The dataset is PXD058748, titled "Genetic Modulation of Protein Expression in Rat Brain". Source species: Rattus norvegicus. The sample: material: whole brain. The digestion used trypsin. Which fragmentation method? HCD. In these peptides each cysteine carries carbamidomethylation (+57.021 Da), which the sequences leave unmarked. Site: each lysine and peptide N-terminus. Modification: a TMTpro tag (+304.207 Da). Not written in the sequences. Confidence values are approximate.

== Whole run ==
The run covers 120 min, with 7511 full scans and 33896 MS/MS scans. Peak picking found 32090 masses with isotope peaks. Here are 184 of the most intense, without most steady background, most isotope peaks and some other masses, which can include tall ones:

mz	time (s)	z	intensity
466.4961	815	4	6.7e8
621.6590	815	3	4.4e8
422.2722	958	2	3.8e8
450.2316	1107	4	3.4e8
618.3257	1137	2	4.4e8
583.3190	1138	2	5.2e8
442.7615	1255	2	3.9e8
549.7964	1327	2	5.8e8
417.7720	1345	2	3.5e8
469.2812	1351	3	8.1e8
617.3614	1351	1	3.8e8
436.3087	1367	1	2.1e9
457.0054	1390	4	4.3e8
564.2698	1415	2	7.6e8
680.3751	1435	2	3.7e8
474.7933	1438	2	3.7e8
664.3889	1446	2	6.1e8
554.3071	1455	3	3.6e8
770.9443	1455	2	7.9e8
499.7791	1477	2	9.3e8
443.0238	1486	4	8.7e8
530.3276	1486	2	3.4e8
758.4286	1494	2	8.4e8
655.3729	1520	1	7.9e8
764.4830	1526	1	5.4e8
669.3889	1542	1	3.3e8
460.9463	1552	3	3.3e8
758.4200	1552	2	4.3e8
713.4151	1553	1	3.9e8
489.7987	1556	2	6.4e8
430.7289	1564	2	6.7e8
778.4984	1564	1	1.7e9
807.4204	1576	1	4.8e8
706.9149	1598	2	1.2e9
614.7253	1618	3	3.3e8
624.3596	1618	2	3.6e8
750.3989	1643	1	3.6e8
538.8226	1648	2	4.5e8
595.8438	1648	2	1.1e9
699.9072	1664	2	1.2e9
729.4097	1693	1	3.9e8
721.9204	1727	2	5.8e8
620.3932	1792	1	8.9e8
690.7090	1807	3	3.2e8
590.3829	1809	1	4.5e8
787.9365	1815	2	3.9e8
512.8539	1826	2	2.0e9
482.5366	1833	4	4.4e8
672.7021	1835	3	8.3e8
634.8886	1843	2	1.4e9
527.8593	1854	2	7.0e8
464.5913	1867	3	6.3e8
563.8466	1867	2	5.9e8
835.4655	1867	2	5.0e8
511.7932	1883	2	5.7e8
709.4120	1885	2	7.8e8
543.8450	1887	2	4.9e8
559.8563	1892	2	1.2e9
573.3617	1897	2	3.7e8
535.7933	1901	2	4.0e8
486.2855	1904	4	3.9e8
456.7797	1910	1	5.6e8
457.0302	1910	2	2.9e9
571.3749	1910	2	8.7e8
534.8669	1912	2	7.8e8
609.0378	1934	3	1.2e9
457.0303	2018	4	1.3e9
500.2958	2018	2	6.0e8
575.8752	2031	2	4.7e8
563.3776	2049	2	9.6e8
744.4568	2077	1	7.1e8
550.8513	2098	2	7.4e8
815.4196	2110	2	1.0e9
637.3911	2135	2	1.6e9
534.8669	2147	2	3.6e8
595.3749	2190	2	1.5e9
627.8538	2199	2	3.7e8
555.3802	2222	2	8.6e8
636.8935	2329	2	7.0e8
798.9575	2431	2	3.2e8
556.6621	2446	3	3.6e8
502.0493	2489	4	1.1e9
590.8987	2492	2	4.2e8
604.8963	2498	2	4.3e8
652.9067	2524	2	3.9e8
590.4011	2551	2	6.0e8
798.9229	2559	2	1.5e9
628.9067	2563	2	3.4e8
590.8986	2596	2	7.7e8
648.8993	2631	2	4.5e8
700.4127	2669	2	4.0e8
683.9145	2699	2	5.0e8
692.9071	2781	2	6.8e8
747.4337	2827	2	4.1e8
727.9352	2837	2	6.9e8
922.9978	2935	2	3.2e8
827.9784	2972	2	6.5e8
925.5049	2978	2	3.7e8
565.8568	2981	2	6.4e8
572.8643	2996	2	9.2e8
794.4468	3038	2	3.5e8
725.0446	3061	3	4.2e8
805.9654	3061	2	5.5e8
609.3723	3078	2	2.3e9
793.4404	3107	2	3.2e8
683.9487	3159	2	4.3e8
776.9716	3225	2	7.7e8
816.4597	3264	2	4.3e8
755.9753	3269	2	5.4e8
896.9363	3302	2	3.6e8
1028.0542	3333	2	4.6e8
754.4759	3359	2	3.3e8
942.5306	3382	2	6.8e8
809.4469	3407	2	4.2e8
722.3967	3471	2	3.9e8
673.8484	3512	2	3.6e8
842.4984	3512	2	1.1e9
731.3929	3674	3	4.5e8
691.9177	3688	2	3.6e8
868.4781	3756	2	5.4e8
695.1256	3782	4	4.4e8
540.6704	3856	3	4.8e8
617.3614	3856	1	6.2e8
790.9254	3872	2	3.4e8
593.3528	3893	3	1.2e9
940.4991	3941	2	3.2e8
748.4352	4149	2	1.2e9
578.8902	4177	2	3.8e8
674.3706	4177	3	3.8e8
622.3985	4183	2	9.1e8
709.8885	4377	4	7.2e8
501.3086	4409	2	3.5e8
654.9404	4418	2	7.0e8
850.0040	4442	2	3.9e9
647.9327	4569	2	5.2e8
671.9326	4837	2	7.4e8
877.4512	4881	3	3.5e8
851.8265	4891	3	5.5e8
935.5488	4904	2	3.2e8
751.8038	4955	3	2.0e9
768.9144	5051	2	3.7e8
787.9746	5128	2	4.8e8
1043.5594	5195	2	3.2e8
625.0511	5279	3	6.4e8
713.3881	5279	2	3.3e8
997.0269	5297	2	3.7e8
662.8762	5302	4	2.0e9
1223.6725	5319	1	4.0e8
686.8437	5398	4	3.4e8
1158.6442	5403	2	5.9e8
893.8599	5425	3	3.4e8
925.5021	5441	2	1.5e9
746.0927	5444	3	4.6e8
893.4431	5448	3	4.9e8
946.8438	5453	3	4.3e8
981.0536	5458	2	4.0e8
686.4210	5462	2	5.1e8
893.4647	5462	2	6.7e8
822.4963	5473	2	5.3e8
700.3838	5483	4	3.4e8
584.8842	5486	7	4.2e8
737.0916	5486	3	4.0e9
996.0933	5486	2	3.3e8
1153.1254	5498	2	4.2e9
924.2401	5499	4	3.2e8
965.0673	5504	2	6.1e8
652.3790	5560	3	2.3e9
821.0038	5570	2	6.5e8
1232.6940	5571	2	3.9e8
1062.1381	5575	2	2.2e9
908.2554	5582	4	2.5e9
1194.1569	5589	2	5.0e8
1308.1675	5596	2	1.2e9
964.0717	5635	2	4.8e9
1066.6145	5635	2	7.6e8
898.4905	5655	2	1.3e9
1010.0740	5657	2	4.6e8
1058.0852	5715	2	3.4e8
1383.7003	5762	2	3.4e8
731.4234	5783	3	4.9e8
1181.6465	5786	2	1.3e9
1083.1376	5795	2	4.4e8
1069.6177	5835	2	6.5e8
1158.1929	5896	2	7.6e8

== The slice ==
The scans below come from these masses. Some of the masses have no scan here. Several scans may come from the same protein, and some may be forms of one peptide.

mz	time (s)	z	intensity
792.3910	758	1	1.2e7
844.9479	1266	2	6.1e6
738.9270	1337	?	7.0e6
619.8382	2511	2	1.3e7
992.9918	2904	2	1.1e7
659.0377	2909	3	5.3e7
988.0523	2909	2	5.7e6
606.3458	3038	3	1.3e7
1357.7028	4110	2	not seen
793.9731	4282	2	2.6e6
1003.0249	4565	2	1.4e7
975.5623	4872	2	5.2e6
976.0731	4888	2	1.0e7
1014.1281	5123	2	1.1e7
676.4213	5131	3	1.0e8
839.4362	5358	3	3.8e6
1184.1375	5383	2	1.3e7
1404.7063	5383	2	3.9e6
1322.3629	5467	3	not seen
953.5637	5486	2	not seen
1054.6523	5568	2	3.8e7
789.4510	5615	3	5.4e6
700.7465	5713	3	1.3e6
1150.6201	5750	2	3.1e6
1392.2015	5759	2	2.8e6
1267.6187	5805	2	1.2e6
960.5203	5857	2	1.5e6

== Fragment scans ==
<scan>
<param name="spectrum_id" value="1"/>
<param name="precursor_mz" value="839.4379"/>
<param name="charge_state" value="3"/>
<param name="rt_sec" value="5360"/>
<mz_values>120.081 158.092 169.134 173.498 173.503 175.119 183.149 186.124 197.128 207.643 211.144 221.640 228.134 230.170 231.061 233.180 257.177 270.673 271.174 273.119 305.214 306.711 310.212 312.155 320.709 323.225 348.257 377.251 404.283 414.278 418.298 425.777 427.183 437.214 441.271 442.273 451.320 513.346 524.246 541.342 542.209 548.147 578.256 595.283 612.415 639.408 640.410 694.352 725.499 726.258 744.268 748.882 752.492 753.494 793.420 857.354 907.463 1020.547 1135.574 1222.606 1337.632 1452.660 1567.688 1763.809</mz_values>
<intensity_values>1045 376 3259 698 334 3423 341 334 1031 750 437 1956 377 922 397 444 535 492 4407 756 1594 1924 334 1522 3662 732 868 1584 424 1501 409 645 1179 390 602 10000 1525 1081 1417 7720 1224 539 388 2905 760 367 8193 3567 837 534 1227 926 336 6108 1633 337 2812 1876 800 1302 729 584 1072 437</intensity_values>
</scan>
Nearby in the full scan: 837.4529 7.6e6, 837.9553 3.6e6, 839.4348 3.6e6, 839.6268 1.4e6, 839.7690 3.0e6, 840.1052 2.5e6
Proposed peptide: HVVLPVDDDSDLNVVASFDR - 99%
Peak identities: y1 175.119 | y3 437.214 | y4 524.246 | y5 595.283 | y6 694.352 | y7 793.420 | y8 907.463 | y9 1020.547 | y10 1135.574 | y11 1222.606 | y12 1337.632 | y13 1452.660 | y14 1567.688 | y16 1763.809 | b1 442.273 | b1^2 221.640 | b2 541.342 | b2^2 271.174 | b3 640.410 | b3^2 320.709 | b4 753.494 | b4^2 377.251 | b5^2 425.777 | b11^2 748.882 | y1-NH3 158.092 | y2-NH3 273.119 | y5-NH3 578.256 | a1 414.278 | a2 513.346 | a3 612.415 | a4 725.499 | int PV-CO 169.134 | int LP-CO 183.149 | int PV 197.128 | int LP 211.144 | int LN 228.134 | int DD 231.061 | int VLP 310.212 | int PVD 312.155 | int PVDD 427.183 | int PVDDD 542.209 | imm(F) 120.081 | intact tag 305.214

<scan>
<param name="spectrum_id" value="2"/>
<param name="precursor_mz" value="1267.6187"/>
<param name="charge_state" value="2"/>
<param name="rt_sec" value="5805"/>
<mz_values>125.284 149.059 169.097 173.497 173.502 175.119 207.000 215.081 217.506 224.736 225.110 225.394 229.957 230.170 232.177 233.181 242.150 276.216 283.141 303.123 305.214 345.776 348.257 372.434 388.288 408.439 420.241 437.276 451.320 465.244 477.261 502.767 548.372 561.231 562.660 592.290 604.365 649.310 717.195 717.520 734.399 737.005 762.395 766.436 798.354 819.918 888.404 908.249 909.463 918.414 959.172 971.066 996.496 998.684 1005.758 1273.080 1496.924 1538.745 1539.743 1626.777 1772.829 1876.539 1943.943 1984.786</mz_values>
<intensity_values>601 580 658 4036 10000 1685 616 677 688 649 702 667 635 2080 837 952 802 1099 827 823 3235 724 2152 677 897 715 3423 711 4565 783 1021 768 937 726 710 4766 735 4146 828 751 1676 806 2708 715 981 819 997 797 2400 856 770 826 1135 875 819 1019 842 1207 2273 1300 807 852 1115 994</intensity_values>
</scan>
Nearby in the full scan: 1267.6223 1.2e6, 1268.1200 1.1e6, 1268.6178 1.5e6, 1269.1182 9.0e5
Proposed peptide: DGDGIFSPGGAISNMYSIMAAR - 90%
Peak identities: y1 175.119 | y15 1538.745 | y17 1772.829 | b1 420.241 | b2 477.261 | b3 592.290 | b4 649.310 | b5 762.395 | b6 909.463 | b7 996.496 | a5 734.399 | int GAI 242.150 | int PGGA 283.141 | intact tag 305.214

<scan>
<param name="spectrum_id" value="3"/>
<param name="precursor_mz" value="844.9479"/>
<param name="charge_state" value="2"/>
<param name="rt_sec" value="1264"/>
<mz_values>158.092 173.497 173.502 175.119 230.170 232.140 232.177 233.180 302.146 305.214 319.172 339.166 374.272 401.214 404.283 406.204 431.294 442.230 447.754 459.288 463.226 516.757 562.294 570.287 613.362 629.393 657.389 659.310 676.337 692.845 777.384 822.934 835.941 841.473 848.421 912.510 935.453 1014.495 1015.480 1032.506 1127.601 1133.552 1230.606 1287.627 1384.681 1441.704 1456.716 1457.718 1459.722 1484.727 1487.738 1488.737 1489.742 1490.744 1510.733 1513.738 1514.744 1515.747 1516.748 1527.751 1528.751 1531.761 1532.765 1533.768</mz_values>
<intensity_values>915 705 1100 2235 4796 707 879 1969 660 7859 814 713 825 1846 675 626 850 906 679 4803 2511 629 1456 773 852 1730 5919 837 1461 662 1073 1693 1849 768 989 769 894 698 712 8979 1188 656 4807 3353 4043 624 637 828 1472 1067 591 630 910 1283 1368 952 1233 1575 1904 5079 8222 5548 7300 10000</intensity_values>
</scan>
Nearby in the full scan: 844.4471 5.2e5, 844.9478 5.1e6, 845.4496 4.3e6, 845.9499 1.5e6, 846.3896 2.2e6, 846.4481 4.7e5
Proposed peptide: PGPTPSATNVGSSGR - 99%
Peak identities: y1 175.119 | y2 232.140 | y3 319.172 | y4 406.204 | y5 463.226 | y6 562.294 | y7 676.337 | y8 777.384 | y9 848.421 | y10 935.453 | y11 1032.506 | y11^2 516.757 | y12 1133.552 | y13 1230.606 | y14 1287.627 | b2 459.288 | b4 657.389 | b6 841.473 | b7 912.510 | b9 1127.601 | y1-NH3 158.092 | y3-NH3 302.146 | y7-NH3 659.310 | y11-H2O 1014.495 | y11-NH3 1015.480 | a1 374.272 | a2 431.294 | a4 629.393 | parent-H2O^2 835.941 | int PSATNV 570.287 | intact tag 305.214

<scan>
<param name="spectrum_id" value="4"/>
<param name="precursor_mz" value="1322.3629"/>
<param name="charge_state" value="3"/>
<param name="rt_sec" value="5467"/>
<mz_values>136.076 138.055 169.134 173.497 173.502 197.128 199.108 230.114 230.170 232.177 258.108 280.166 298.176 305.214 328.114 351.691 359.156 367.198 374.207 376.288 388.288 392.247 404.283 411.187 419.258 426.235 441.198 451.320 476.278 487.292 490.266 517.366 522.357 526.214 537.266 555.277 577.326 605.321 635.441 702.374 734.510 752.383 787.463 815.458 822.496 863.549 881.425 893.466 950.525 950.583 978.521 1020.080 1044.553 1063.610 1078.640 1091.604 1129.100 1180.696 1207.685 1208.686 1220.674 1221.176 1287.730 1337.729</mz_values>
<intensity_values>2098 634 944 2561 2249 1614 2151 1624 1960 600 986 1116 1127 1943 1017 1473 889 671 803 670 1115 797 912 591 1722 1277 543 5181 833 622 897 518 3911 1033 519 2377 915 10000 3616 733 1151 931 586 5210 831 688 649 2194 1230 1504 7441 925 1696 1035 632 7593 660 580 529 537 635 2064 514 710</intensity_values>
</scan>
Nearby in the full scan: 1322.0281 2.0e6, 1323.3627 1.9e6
Proposed peptide: NGEPLYIPVTQEPAPM[+15.9949]TEDLLEEQSEVLAK - 99%
Peak identities: y1 451.320 | y2 522.357 | y3 635.441 | y4 734.510 | y5 863.549 | y6 950.583 | y7 1078.640 | y8 1207.685 | b1 419.258 | b2 476.278 | b3 605.321 | b4 702.374 | b5 815.458 | b6 978.521 | b7 1091.604 | b9 1287.730 | a3 577.326 | a5 787.463 | a6 950.525 | a7 1063.610 | int PV-CO 169.134 | int PV 197.128 | int TQ 230.114 | int QE 258.108 | int PVT-H2O 280.166 | int PVT 298.176 | int TQE 359.156 | int PLY 374.207 | int PVTQ 426.235 | int PLYI 487.292 | int PVTQE 555.277 | imm(Y) 136.076 | intact tag 305.214 | y8 13C 1208.686

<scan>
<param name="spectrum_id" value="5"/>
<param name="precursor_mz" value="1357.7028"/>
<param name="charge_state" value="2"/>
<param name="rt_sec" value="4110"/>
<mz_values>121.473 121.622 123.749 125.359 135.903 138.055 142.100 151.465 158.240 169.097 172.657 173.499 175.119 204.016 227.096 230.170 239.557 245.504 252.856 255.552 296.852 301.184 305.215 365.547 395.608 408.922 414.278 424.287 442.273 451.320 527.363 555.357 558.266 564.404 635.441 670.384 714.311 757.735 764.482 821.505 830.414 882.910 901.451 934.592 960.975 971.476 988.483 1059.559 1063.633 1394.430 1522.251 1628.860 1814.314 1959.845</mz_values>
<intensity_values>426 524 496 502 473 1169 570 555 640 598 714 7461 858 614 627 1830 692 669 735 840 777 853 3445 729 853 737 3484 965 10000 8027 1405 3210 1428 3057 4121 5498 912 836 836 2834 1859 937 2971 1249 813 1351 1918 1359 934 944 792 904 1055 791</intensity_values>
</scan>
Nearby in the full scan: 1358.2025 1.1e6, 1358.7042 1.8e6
Proposed peptide: HIDCASVYGNETEIGEALK - 99%
Peak identities: y1 451.320 | y2 564.404 | y3 635.441 | y4 764.482 | y5 821.505 | y6 934.592 | y7 1063.633 | b1 442.273 | b2 555.357 | b3 670.384 | b4 830.414 | b5 901.451 | b6 988.483 | a1 414.278 | a2 527.363 | intact tag 305.215

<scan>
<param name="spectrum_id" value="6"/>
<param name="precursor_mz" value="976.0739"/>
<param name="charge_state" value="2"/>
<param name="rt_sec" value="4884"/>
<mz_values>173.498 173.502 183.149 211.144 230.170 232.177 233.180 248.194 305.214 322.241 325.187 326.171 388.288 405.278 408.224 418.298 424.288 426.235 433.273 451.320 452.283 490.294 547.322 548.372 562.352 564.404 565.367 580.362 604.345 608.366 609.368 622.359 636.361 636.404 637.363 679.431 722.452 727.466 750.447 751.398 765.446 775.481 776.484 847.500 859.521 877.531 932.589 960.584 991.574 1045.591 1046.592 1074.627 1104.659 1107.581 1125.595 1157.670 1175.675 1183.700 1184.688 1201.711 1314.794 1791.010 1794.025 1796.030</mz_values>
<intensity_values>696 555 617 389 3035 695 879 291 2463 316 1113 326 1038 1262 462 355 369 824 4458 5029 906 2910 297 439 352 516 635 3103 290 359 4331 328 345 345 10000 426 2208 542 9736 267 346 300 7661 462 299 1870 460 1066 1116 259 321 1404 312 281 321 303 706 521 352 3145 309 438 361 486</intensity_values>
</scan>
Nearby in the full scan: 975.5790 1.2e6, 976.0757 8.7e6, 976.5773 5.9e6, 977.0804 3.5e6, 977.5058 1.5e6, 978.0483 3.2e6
Proposed peptide: QGFLPLNTPVEK - 99%
Peak identities: y1 451.320 | y2 580.362 | y3 679.431 | y4 776.484 | y5 877.531 | y6 991.574 | y7 1104.659 | y8 1201.711 | y9 1314.794 | b1 433.273 | b2 490.294 | b3 637.363 | b4 750.447 | b5 847.500 | b6 960.584 | b7 1074.627 | b8 1175.675 | y2-H2O 562.352 | y5-H2O 859.521 | y8-H2O 1183.700 | y8-NH3 1184.688 | b8-H2O 1157.670 | a1 405.278 | a3 609.368 | a4 722.452 | a6 932.589 | int LP-CO 183.149 | int LP 211.144 | int PLN 325.187 | int PVE 326.171 | int PLNT 426.235 | int PLNTPV 622.359 | intact tag 305.214

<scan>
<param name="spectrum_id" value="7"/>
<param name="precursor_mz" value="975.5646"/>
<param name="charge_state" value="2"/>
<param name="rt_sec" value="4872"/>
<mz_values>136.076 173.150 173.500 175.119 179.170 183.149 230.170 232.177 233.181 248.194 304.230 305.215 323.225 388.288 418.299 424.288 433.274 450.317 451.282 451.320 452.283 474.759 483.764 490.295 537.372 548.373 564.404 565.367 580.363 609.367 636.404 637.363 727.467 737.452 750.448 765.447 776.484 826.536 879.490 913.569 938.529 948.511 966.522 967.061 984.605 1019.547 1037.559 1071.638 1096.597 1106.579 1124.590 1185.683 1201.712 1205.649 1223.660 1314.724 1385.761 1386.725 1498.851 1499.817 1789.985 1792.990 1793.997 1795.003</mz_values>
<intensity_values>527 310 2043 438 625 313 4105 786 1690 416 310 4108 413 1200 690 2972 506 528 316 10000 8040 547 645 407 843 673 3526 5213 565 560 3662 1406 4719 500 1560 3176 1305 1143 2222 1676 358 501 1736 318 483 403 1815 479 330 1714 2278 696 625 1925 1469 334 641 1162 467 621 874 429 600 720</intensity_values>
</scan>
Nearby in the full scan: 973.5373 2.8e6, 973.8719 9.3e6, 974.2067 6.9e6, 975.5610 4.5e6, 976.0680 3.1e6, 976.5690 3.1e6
Proposed peptide: FLAENSASVYIK - 99%
Peak identities: y1 451.320 | y2 564.404 | y3 727.467 | y4 826.536 | y5 913.569 | y6 984.605 | y7 1071.638 | y8 1185.683 | y9 1314.724 | y10 1385.761 | y11 1498.851 | b1 452.283 | b2 565.367 | b3 636.404 | b4 765.447 | b5 879.490 | b6 966.522 | b7 1037.559 | b8 1124.590 | b9 1223.660 | b10 1386.725 | b11 1499.817 | b6-H2O 948.511 | b7-H2O 1019.547 | b8-H2O 1106.579 | b9-H2O 1205.649 | a1 424.288 | a2 537.372 | a4 737.452 | a6 938.529 | a8 1096.597 | imm(Y) 136.076 | intact tag 305.215
Likely also present: QGFLPLNTPVEK (2+, m/z 976.07): b2 490.295 | y2 580.363 | b3 637.363 | b4 750.448 | y4 776.484 | y8 1201.712

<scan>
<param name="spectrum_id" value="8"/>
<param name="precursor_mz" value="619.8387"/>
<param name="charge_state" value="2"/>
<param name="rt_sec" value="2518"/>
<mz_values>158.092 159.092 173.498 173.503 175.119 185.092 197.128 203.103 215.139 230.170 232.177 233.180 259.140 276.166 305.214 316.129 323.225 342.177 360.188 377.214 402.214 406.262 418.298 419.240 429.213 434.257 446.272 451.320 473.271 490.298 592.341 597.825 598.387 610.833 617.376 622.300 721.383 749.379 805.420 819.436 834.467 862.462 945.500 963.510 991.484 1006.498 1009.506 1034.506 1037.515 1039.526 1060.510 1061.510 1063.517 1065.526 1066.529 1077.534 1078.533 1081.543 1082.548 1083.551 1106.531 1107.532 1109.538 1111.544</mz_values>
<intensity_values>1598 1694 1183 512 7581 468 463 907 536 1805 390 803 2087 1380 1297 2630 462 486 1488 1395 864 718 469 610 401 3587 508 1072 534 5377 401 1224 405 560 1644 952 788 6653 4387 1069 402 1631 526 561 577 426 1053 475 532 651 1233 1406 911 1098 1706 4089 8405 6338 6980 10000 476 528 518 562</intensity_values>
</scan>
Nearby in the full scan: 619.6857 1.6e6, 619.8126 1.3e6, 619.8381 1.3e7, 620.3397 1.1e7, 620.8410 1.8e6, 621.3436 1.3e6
Proposed peptide: EWEITTR - 70%
Peak identities: y1 175.119 | y2 276.166 | y3 377.214 | y4 490.298 | y6 805.420 | b1 434.257 | b3 749.379 | b4 862.462 | b5 963.510 | y1-NH3 158.092 | y2-NH3 259.140 | y3-NH3 360.188 | y4-NH3 473.271 | b5-H2O 945.500 | a1 406.262 | a2 592.341 | a3 721.383 | a4 834.467 | parent-H2O^2 610.833 | int WEI 429.213 | imm(W) 159.092 | intact tag 305.214

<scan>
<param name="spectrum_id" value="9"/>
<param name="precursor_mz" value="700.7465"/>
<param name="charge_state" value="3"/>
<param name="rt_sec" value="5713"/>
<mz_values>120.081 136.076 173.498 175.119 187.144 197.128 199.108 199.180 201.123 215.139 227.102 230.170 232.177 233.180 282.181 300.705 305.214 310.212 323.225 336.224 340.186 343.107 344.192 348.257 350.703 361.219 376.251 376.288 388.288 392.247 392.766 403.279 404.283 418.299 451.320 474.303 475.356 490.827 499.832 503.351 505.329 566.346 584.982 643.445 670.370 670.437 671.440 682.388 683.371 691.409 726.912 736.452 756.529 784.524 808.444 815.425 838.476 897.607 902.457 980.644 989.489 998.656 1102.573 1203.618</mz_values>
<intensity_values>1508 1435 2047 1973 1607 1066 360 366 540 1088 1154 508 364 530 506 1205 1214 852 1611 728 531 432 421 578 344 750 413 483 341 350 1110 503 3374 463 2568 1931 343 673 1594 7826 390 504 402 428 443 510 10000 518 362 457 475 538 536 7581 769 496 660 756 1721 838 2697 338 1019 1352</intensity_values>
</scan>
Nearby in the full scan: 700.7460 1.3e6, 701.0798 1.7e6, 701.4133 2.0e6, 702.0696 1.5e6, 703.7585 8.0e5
Proposed peptide: VVPALITLSSDPEISVR - 99%
Peak identities: y1 175.119 | y3 361.219 | y4 474.303 | y6^2 350.703 | y7 815.425 | y8 902.457 | y9 989.489 | y10 1102.573 | y11 1203.618 | b1 404.283 | b2 503.351 | b4 671.440 | b5 784.524 | b6 897.607 | b7 998.656 | y3-NH3 344.192 | y6-H2O 682.388 | y6-NH3 683.371 | b7-H2O 980.644 | a1 376.288 | a2 475.356 | a4 643.445 | a5 756.529 | int IT-CO 187.144 | int VP 197.128 | int PE-CO 199.108 | int LS 201.123 | int IT 215.139 | int PE 227.102 | int PAL 282.181 | int PEI 340.186 | intact tag 305.214

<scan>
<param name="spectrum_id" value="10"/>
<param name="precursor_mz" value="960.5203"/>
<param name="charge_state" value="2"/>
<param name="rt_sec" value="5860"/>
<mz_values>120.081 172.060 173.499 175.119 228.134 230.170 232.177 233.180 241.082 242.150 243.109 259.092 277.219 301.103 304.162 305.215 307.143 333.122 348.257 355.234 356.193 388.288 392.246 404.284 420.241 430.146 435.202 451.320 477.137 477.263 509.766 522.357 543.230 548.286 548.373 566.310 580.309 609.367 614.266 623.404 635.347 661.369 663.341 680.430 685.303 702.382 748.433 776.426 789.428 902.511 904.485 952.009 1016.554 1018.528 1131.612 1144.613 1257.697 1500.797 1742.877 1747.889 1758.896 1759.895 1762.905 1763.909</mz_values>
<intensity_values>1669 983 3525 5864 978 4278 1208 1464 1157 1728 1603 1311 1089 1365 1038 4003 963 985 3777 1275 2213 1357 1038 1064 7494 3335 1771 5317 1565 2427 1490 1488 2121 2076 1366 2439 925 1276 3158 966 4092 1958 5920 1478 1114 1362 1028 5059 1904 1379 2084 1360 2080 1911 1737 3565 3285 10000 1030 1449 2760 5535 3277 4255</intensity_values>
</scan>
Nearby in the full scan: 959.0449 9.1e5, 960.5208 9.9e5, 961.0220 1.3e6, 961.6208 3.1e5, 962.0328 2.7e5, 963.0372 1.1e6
Proposed peptide: DGWIQNLQLLMER - 99%
Peak identities: y1 175.119 | y2 304.162 | y3 435.202 | y4 548.286 | y5 661.369 | y6 789.428 | y7 902.511 | y8 1016.554 | y9 1144.613 | y10 1257.697 | y12 1500.797 | b1 420.241 | b2 477.263 | b3 663.341 | b4 776.426 | b5 904.485 | b6 1018.528 | b7 1131.612 | a1 392.246 | a3 635.347 | a4 748.433 | parent-NH3^2 952.009 | int NL 228.134 | int IQ 242.150 | int QN 243.109 | int LQL 355.234 | int IQN 356.193 | intact tag 305.215

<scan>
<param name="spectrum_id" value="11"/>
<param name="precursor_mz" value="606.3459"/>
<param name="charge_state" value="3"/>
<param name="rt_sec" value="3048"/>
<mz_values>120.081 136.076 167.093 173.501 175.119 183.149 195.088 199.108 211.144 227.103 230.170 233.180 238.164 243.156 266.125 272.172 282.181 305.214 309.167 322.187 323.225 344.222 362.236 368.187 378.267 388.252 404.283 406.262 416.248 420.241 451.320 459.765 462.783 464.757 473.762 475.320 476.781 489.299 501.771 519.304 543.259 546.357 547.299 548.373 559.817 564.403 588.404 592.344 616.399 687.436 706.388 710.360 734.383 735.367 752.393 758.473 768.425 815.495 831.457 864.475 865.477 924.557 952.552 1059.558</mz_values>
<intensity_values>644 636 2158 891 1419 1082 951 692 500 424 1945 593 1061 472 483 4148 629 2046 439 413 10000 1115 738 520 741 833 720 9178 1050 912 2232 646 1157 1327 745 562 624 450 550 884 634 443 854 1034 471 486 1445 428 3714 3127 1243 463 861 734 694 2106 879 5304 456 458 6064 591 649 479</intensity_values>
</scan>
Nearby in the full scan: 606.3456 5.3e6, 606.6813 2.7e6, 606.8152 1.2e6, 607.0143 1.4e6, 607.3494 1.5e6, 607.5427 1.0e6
Proposed peptide: GLM[+15.9949]GSVHGLSRNLR - 90%
Peak identities: y1 175.119 | y8 952.552 | y8^2 476.781 | b1 362.236 | b2 475.320 | b6 865.477 | b7^2 501.771 | b8 1059.558 | intact tag 305.214

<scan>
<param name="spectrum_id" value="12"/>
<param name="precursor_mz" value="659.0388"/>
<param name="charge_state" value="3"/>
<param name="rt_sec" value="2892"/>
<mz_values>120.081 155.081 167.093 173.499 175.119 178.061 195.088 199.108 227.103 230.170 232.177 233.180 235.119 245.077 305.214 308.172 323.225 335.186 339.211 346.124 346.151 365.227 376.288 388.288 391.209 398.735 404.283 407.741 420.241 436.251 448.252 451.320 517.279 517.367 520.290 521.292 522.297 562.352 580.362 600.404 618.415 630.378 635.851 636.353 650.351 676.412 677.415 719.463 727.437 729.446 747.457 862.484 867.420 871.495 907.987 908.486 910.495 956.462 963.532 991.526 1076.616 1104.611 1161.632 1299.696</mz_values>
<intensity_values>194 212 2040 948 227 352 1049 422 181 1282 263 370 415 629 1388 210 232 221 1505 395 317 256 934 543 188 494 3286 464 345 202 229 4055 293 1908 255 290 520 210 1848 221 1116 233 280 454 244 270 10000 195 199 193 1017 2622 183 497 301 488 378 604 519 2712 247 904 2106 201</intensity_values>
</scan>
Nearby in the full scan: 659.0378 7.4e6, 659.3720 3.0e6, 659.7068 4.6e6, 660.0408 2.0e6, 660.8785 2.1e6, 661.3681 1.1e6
Proposed peptide: VLTEDELGHPEK - 99%
Peak identities: y1 451.320 | y2 580.362 | y3 677.415 | y3^2 339.211 | y4^2 407.741 | y5 871.495 | y5^2 436.251 | b1 404.283 | b2 517.367 | b3 618.415 | b4 747.457 | b5 862.484 | b6 991.526 | b7 1104.611 | b8 1161.632 | y2-H2O 562.352 | y4-H2O^2 398.735 | b3-H2O 600.404 | b4-H2O 729.446 | a1 376.288 | a4 719.463 | a6 963.532 | a7 1076.616 | int GH-CO 167.093 | int GH 195.088 | int PE-CO 199.108 | int PE 227.103 | int HP 235.119 | int ED 245.077 | int LGH 308.172 | int TED 346.124 | intact tag 305.214

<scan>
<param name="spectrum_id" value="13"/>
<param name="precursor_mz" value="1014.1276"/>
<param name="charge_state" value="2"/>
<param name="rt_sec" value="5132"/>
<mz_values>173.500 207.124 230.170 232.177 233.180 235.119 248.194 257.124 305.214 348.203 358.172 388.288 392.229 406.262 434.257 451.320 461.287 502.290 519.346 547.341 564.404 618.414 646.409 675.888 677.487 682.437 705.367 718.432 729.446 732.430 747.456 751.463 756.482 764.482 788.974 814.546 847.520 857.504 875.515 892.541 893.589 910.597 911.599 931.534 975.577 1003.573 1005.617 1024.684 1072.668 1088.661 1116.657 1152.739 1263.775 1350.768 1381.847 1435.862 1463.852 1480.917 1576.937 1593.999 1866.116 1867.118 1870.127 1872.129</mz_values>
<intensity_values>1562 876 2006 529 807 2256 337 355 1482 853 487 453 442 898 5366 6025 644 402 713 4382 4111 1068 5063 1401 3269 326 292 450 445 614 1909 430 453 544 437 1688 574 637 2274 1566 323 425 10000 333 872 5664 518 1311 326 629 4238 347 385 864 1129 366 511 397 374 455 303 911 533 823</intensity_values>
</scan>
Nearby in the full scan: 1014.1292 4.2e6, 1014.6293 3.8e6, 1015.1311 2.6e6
Proposed peptide: ELVTQQLPHLLK - 99%
Peak identities: y1 451.320 | y2 564.404 | y3 677.487 | y4 814.546 | y5 911.599 | y6 1024.684 | y7 1152.739 | y9 1381.847 | y10 1480.917 | y11 1593.999 | b1 434.257 | b2 547.341 | b3 646.409 | b4 747.456 | b5 875.515 | b6 1003.573 | b7 1116.657 | b9 1350.768 | b9^2 675.888 | b10 1463.852 | b10^2 732.430 | b11 1576.937 | b11^2 788.974 | y8-NH3 1263.775 | b4-H2O 729.446 | b5-H2O 857.504 | a1 406.262 | a2 519.346 | a3 618.414 | a5 847.520 | a6 975.577 | a7 1088.661 | a10 1435.862 | parent-NH3^2 1005.617 | int PH-CO 207.124 | int PH 235.119 | int QQ 257.124 | int LPH 348.203 | int TQQ 358.172 | int LPHL 461.287 | intact tag 305.214

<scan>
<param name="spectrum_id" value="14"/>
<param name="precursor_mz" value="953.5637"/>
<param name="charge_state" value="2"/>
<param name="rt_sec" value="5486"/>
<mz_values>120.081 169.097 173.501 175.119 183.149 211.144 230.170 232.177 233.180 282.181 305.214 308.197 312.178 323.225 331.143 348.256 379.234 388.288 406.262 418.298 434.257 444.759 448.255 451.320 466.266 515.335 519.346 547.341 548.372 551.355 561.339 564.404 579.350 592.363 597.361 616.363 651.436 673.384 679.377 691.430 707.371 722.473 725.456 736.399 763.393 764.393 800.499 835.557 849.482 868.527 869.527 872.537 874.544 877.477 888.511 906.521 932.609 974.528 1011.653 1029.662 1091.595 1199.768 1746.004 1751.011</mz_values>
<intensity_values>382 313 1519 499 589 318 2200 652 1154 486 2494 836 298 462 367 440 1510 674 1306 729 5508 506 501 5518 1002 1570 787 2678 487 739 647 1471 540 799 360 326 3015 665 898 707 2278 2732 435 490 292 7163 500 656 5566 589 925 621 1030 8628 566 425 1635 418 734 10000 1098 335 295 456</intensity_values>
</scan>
Proposed peptide: ELCGLPPIASLK - 90%
Peak identities: y1 451.320 | y2 564.404 | y3 651.436 | y4 722.473 | y5 835.557 | y6 932.609 | y7 1029.662 | y7^2 515.335 | y9 1199.768 | b1 434.257 | b2 547.341 | b3 707.371 | b4 764.393 | b5 877.477 | b6 974.528 | y7-H2O 1011.653 | a1 406.262 | a2 519.346 | a3 679.377 | a4 736.399 | a5 849.482 | int LP-CO 183.149 | int LP 211.144 | int PIA 282.181 | int LPP 308.197 | int LCG 331.143 | int PPIA 379.234 | int PPIAS 466.266 | int PPIASL 579.350 | intact tag 305.214

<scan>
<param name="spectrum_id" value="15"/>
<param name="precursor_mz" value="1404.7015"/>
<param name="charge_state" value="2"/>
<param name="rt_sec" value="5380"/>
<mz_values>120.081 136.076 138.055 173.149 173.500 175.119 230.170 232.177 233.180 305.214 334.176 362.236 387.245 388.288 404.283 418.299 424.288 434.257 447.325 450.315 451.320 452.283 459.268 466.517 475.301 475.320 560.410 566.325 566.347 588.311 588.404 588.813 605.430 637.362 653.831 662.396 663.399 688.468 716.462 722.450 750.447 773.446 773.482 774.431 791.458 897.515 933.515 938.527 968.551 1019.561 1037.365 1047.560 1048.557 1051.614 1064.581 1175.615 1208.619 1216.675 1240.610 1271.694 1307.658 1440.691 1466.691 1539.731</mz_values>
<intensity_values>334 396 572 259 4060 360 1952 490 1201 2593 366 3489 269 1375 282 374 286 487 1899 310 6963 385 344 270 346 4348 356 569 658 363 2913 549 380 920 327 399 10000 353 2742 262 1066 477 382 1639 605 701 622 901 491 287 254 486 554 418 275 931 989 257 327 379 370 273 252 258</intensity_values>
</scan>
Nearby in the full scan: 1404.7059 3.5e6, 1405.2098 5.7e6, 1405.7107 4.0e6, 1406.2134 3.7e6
Proposed peptide: GILQGCNQMCAGYLFQPDK - 90%
Peak identities: y1 451.320 | y2 566.347 | y3 663.399 | y4 791.458 | y5 938.527 | y6 1051.614 | y8 1271.694 | b1 362.236 | b2 475.320 | b3 588.404 | b4 716.462 | b5 773.482 | b6 933.515 | b7 1047.560 | b8 1175.615 | b10 1466.691 | y4-H2O 773.446 | y4-NH3 774.431 | a2 447.325 | a3 560.410 | a4 688.468 | a7 1019.561 | int GYL 334.176 | imm(F) 120.081 | imm(Y) 136.076 | intact tag 305.214 | b7 13C 1048.557

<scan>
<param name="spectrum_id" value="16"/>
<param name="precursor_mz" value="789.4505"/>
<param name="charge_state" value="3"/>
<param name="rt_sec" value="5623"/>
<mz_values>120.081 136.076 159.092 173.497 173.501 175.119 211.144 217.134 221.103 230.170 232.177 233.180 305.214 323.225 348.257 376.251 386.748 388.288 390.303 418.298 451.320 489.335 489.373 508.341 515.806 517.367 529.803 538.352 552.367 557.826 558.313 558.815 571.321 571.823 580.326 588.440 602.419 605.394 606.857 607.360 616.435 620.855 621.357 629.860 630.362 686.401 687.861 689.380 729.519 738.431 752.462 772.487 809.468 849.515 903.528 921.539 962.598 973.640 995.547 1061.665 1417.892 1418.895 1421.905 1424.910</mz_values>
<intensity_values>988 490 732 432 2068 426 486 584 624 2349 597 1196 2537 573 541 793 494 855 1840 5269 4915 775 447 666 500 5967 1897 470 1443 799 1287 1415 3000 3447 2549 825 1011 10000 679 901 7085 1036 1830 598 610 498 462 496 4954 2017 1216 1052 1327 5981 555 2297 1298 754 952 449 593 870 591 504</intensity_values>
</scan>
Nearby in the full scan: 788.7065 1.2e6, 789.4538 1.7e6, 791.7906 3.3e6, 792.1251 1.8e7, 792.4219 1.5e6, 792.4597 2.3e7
Proposed peptide: ALLSTMHTVLWAGETK - 99%
Peak identities: y1 451.320 | y2 552.367 | y4 738.431 | y5 809.468 | y6 995.547 | b1 376.251 | b2 489.335 | b3 602.419 | b6 921.539 | b7^2 529.803 | b8^2 580.326 | b9^2 629.860 | b10^2 686.401 | b5-H2O 772.487 | b6-H2O 903.528 | b8-H2O^2 571.321 | b9-H2O^2 620.855 | a1 348.257 | imm(W) 159.092 | intact tag 305.214 | b8-H2O^2 13C 571.823 | b9^2 13C 630.362

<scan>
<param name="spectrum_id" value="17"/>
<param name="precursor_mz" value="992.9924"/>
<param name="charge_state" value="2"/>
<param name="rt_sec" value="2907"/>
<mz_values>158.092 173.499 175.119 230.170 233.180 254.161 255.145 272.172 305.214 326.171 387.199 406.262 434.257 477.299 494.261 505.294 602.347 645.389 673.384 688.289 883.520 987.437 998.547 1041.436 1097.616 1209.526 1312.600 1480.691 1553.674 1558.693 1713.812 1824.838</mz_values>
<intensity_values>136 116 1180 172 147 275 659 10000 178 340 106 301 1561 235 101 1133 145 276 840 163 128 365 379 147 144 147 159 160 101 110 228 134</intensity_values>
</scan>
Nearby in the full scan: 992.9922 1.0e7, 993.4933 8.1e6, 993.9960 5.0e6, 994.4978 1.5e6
Proposed peptide: EAPAPLDVAEGEDDPR - 99%
Peak identities: y1 175.119 | y2 272.172 | y3 387.199 | y6 688.289 | y9 987.437 | y12 1312.600 | y14 1480.691 | b1 434.257 | b2 505.294 | b3 602.347 | b4 673.384 | b6 883.520 | b7 998.547 | b8 1097.616 | b14 1713.812 | y1-NH3 158.092 | y2-H2O 254.161 | y2-NH3 255.145 | a1 406.262 | a2 477.299 | a4 645.389 | int PLD 326.171 | int PAPLD 494.261 | intact tag 305.214

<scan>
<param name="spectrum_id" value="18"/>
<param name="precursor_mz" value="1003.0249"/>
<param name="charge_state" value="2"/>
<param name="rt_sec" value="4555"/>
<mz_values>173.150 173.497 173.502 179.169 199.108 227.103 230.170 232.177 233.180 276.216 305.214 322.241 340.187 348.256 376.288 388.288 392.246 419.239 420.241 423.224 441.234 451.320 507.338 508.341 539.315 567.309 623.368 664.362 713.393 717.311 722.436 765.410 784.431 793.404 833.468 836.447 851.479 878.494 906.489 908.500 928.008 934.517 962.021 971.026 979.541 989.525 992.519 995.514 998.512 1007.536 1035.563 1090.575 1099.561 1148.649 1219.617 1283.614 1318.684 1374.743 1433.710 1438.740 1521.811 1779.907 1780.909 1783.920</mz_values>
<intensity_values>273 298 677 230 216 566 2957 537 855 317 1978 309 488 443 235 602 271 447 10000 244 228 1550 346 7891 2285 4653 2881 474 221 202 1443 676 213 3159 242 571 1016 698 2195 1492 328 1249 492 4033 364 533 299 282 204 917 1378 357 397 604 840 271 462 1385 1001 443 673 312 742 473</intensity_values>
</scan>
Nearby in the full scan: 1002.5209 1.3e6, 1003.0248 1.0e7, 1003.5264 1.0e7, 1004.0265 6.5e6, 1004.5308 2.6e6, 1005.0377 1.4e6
Proposed peptide: DFPELTM[+15.9949]EVDGK - 99%
Peak identities: y1 451.320 | y2 508.341 | y3 623.368 | y4 722.436 | y5 851.479 | y6 998.512 | y7 1099.561 | y10 1438.740 | b1 420.241 | b2 567.309 | b3 664.362 | b4 793.404 | b5 906.489 | b6 1007.536 | b8 1283.614 | y5-H2O 833.468 | y6-CH4SO 934.517 | y7-CH4SO 1035.563 | y8-CH4SO 1148.649 | y10-CH4SO 1374.743 | y11-CH4SO 1521.811 | b6-H2O 989.525 | b7-CH4SO 1090.575 | b8-CH4SO 1219.617 | b9-CH4SO 1318.684 | b10-CH4SO 1433.710 | a1 392.246 | a2 539.315 | a4 765.410 | a5 878.494 | a6 979.541 | parent-CH4SO^2 971.026 | int PE-CO 199.108 | int PE 227.103 | int PEL 340.187 | int PELT 441.234 | int PELTM[+15.9949]E 717.311 | intact tag 305.214

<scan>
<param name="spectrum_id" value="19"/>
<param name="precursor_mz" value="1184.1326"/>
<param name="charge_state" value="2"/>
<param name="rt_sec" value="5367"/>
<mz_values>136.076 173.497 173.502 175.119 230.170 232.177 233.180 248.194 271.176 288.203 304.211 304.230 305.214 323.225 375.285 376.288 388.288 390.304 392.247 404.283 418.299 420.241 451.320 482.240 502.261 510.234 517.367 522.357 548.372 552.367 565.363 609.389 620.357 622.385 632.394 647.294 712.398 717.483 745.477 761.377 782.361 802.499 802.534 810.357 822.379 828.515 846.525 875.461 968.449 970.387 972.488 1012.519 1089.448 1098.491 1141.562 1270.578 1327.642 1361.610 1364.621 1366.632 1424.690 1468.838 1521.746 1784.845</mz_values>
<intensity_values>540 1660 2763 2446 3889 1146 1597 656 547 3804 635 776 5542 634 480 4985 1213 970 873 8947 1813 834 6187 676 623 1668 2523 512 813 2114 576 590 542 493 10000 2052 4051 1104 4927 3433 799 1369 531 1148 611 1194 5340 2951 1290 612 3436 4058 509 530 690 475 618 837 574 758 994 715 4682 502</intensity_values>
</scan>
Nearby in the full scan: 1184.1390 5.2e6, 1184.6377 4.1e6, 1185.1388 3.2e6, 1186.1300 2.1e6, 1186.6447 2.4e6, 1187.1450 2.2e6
Proposed peptide: VIDLTPPWEHYCTK - 99%
Peak identities: y1 451.320 | y2 552.367 | y3 712.398 | y4 875.461 | y5 1012.519 | y6 1141.562 | y7 1327.642 | y8 1424.690 | y9 1521.746 | y9^2 761.377 | b1 404.283 | b2 517.367 | b3 632.394 | b4 745.477 | b5 846.525 | b5-H2O 828.515 | a1 376.288 | a4 717.483 | int TPPW 482.240 | int PPWE 510.234 | int PPWEH 647.294 | int PPWEHY 810.357 | imm(Y) 136.076 | intact tag 305.214

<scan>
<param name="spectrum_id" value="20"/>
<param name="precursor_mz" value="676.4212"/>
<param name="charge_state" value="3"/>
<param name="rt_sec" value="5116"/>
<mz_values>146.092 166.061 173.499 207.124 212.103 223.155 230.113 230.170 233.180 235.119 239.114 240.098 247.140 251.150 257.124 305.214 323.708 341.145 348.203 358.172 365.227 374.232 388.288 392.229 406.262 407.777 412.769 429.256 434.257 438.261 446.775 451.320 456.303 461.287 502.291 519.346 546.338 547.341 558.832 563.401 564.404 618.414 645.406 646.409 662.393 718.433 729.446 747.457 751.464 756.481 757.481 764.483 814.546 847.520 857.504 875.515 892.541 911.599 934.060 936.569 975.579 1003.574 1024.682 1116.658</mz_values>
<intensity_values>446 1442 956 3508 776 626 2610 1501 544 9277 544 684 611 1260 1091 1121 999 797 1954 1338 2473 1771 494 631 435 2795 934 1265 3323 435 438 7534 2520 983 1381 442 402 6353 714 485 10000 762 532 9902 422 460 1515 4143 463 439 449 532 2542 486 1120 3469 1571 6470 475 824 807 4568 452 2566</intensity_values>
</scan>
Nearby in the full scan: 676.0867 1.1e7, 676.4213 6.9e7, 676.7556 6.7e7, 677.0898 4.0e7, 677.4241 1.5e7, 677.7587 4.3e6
Same neutral mass as scan 13, in a different charge state and at about the same time. The peaks in common include scan 13's b5, b6, b7, y1, y2, y4, y5 and y6.
Proposed peptide: ELVTQQLPHLLK - 99%
Peak identities: y1 451.320 | y2 564.404 | y4 814.546 | y4^2 407.777 | y5 911.599 | y5^2 456.303 | y6 1024.682 | y9^3 461.287 | b1 434.257 | b2 547.341 | b3 646.409 | b4 747.457 | b5 875.515 | b6 1003.574 | b7 1116.658 | b4-H2O 729.446 | b5-H2O 857.504 | a1 406.262 | a2 519.346 | a3 618.414 | a5 847.520 | a6 975.579 | int PH-CO 207.124 | int TQ-H2O 212.103 | int HL-CO 223.155 | int TQ 230.113 | int PH 235.119 | int HL 251.150 | int QQ 257.124 | int LPH 348.203 | int TQQ 358.172 | intact tag 305.214

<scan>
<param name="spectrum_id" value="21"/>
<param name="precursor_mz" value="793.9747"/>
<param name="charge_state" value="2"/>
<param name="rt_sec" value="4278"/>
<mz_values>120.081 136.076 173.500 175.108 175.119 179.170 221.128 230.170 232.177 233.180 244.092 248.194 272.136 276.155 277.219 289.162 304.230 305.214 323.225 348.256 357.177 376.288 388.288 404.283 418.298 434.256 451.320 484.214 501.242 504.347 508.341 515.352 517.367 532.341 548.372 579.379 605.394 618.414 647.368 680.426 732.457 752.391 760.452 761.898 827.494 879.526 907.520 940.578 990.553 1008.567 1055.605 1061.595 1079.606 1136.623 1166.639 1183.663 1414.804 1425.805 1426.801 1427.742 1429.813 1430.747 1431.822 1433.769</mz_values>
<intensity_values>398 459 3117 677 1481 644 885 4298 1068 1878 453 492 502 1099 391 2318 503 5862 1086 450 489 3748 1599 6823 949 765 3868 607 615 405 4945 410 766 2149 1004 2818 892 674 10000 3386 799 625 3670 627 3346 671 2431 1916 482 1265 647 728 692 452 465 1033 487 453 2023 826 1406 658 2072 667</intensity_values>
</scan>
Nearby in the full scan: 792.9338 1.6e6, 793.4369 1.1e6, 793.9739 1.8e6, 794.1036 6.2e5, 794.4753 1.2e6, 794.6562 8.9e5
Proposed peptide: VQDIFTAGK - 99%
Peak identities: y1 451.320 | y2 508.341 | y3 579.379 | y4 680.426 | y5 827.494 | y6 940.578 | y7 1055.605 | y8 1183.663 | b1 404.283 | b2 532.341 | b3 647.368 | b4 760.452 | b5 907.520 | b6 1008.567 | b7 1079.606 | b8 1136.623 | y8-NH3 1166.639 | b6-H2O 990.553 | b7-H2O 1061.595 | a1 376.288 | a2 504.347 | a4 732.457 | a5 879.526 | int QD 244.092 | int QDI 357.177 | imm(F) 120.081 | intact tag 305.214

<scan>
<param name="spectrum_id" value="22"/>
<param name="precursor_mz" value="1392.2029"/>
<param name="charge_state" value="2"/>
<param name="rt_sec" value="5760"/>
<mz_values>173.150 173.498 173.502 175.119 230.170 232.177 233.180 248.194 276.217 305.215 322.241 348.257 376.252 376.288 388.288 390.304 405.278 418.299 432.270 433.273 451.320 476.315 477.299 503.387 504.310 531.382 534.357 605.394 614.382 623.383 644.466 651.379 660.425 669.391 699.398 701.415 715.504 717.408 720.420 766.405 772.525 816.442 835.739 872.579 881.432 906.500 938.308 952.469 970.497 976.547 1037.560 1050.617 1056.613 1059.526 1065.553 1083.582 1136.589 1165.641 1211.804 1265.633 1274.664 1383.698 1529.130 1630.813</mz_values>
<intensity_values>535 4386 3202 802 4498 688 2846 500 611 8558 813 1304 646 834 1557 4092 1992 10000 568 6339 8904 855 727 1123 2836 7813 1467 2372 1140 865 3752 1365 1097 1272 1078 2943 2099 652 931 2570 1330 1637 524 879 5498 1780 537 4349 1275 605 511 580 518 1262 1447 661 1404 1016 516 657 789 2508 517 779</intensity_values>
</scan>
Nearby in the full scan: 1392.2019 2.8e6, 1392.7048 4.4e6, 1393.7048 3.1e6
Proposed peptide: LLLAGYDDFNCNIWDAM[+15.9949]K - 99%
Peak identities: y1 451.320 | y3 669.391 | y5 970.497 | y6 1083.582 | b1 418.299 | b2 531.382 | b3 644.466 | b4 715.504 | b5 772.525 | b7 1050.617 | b8 1165.641 | y2-CH4SO 534.357 | y3-CH4SO 605.394 | y3-H2O 651.379 | y4-CH4SO 720.420 | y4-H2O 766.405 | y5-CH4SO 906.500 | a1 390.304 | a2 503.387 | parent-NH3^2 1383.698 | intact tag 305.215

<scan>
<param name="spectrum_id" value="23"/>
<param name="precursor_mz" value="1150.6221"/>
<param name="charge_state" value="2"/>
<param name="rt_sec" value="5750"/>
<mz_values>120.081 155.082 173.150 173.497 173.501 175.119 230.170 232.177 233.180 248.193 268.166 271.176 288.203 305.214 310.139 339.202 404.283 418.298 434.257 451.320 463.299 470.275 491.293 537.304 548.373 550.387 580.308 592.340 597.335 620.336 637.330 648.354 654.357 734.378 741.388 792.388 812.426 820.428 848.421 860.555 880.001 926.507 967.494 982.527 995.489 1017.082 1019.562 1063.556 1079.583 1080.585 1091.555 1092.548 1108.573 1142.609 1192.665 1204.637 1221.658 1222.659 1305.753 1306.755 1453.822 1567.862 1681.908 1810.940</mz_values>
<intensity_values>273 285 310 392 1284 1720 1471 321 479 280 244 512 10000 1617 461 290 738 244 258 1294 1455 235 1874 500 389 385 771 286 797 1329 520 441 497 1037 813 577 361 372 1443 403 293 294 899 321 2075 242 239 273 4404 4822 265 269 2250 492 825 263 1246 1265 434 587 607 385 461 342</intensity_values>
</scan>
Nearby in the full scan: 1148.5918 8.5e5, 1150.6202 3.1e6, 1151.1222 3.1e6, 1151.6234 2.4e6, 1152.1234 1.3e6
Proposed peptide: WENNFLIPGLASGPPDLR - 99%
Peak identities: y1 175.119 | y2 288.203 | y5 597.335 | y6 654.357 | y7 741.388 | y8 812.426 | y10 982.527 | y11 1079.583 | y12 1192.665 | y13 1305.753 | b1 491.293 | b2 620.336 | b3 734.378 | b4 848.421 | b5 995.489 | b6 1108.573 | b7 1221.658 | y2-NH3 271.176 | y5-NH3 580.308 | y6-NH3 637.330 | b6-NH3 1091.555 | b7-NH3 1204.637 | a1 463.299 | a2 592.340 | a4 820.428 | a5 967.494 | a6 1080.585 | int PG 155.082 | int IPG 268.166 | int PPD 310.139 | int PGLA 339.202 | imm(F) 120.081 | intact tag 305.214 | b7 13C 1222.659 | y13 13C 1306.755

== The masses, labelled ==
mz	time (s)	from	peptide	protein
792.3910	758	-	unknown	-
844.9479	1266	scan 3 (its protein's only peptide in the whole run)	PGPTPSATNVGSSGR	Sec61b (rests on one peptide)
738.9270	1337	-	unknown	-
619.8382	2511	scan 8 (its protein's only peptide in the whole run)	EWEITTR (uncertain)	Oxr1, if the peptide is right (rests on one peptide)
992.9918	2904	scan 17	EAPAPLDVAEGEDDPR	a variant or close relative of Plcl1
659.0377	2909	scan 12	VLTEDELGHPEK	Fdps
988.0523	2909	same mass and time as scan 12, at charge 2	VLTEDELGHPEK	Fdps
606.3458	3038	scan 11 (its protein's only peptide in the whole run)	GLM[+15.9949]GSVHGLSRNLR	Zhx3 (rests on one peptide)
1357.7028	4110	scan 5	HIDCASVYGNETEIGEALK	Akr1a1
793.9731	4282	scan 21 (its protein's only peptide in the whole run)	VQDIFTAGK	Slc7a8 (rests on one peptide)
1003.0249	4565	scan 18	DFPELTM[+15.9949]EVDGK	Atp6v1a
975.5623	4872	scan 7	FLAENSASVYIK	Cul3
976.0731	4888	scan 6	QGFLPLNTPVEK	Rimbp2
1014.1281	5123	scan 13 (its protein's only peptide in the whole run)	ELVTQQLPHLLK	S100a13 (rests on one peptide)
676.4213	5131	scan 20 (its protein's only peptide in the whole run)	ELVTQQLPHLLK	S100a13 (rests on one peptide)
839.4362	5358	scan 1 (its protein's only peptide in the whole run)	HVVLPVDDDSDLNVVASFDR	Rbbp5 (rests on one peptide)
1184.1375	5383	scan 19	VIDLTPPWEHYCTK	Dnajc6
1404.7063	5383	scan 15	GILQGCNQMCAGYLFQPDK	Gad1
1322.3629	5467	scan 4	NGEPLYIPVTQEPAPM[+15.9949]TEDLLEEQSEVLAK	Rab3gap1
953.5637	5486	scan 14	ELCGLPPIASLK	Plcl1
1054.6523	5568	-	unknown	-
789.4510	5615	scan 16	ALLSTMHTVLWAGETK	Dnajc6
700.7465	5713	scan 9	VVPALITLSSDPEISVR	Relch
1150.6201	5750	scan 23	WENNFLIPGLASGPPDLR	Rab3gap1
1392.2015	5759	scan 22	LLLAGYDDFNCNIWDAM[+15.9949]K	Gnb2
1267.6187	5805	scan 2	DGDGIFSPGGAISNMYSIMAAR	Gad1
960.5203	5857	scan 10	DGWIQNLQLLMER	Tsc2

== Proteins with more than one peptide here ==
- Scans 2 and 15: 2 peptides of Glutamate decarboxylase 1 (Gad1, P18088). These scans cover residues 242-263 and 421-439 of its 593 residues.
- Scans 4 and 23: 2 peptides of Rab3 GTPase-activating protein catalytic subunit (Rab3gap1, F1LP59). These scans cover residues 517-534 and 657-686 of its 1014 residues.
- Scans 14 and 17: 2 peptides of Inactive phospholipase C-like protein 1 (Plcl1, Q62688) or of its close relatives.
- Scans 16 and 19: 2 peptides of Auxilin (Dnajc6, A0A0G2JY26). These scans cover residues 396-409 and 860-875 of its 938 residues.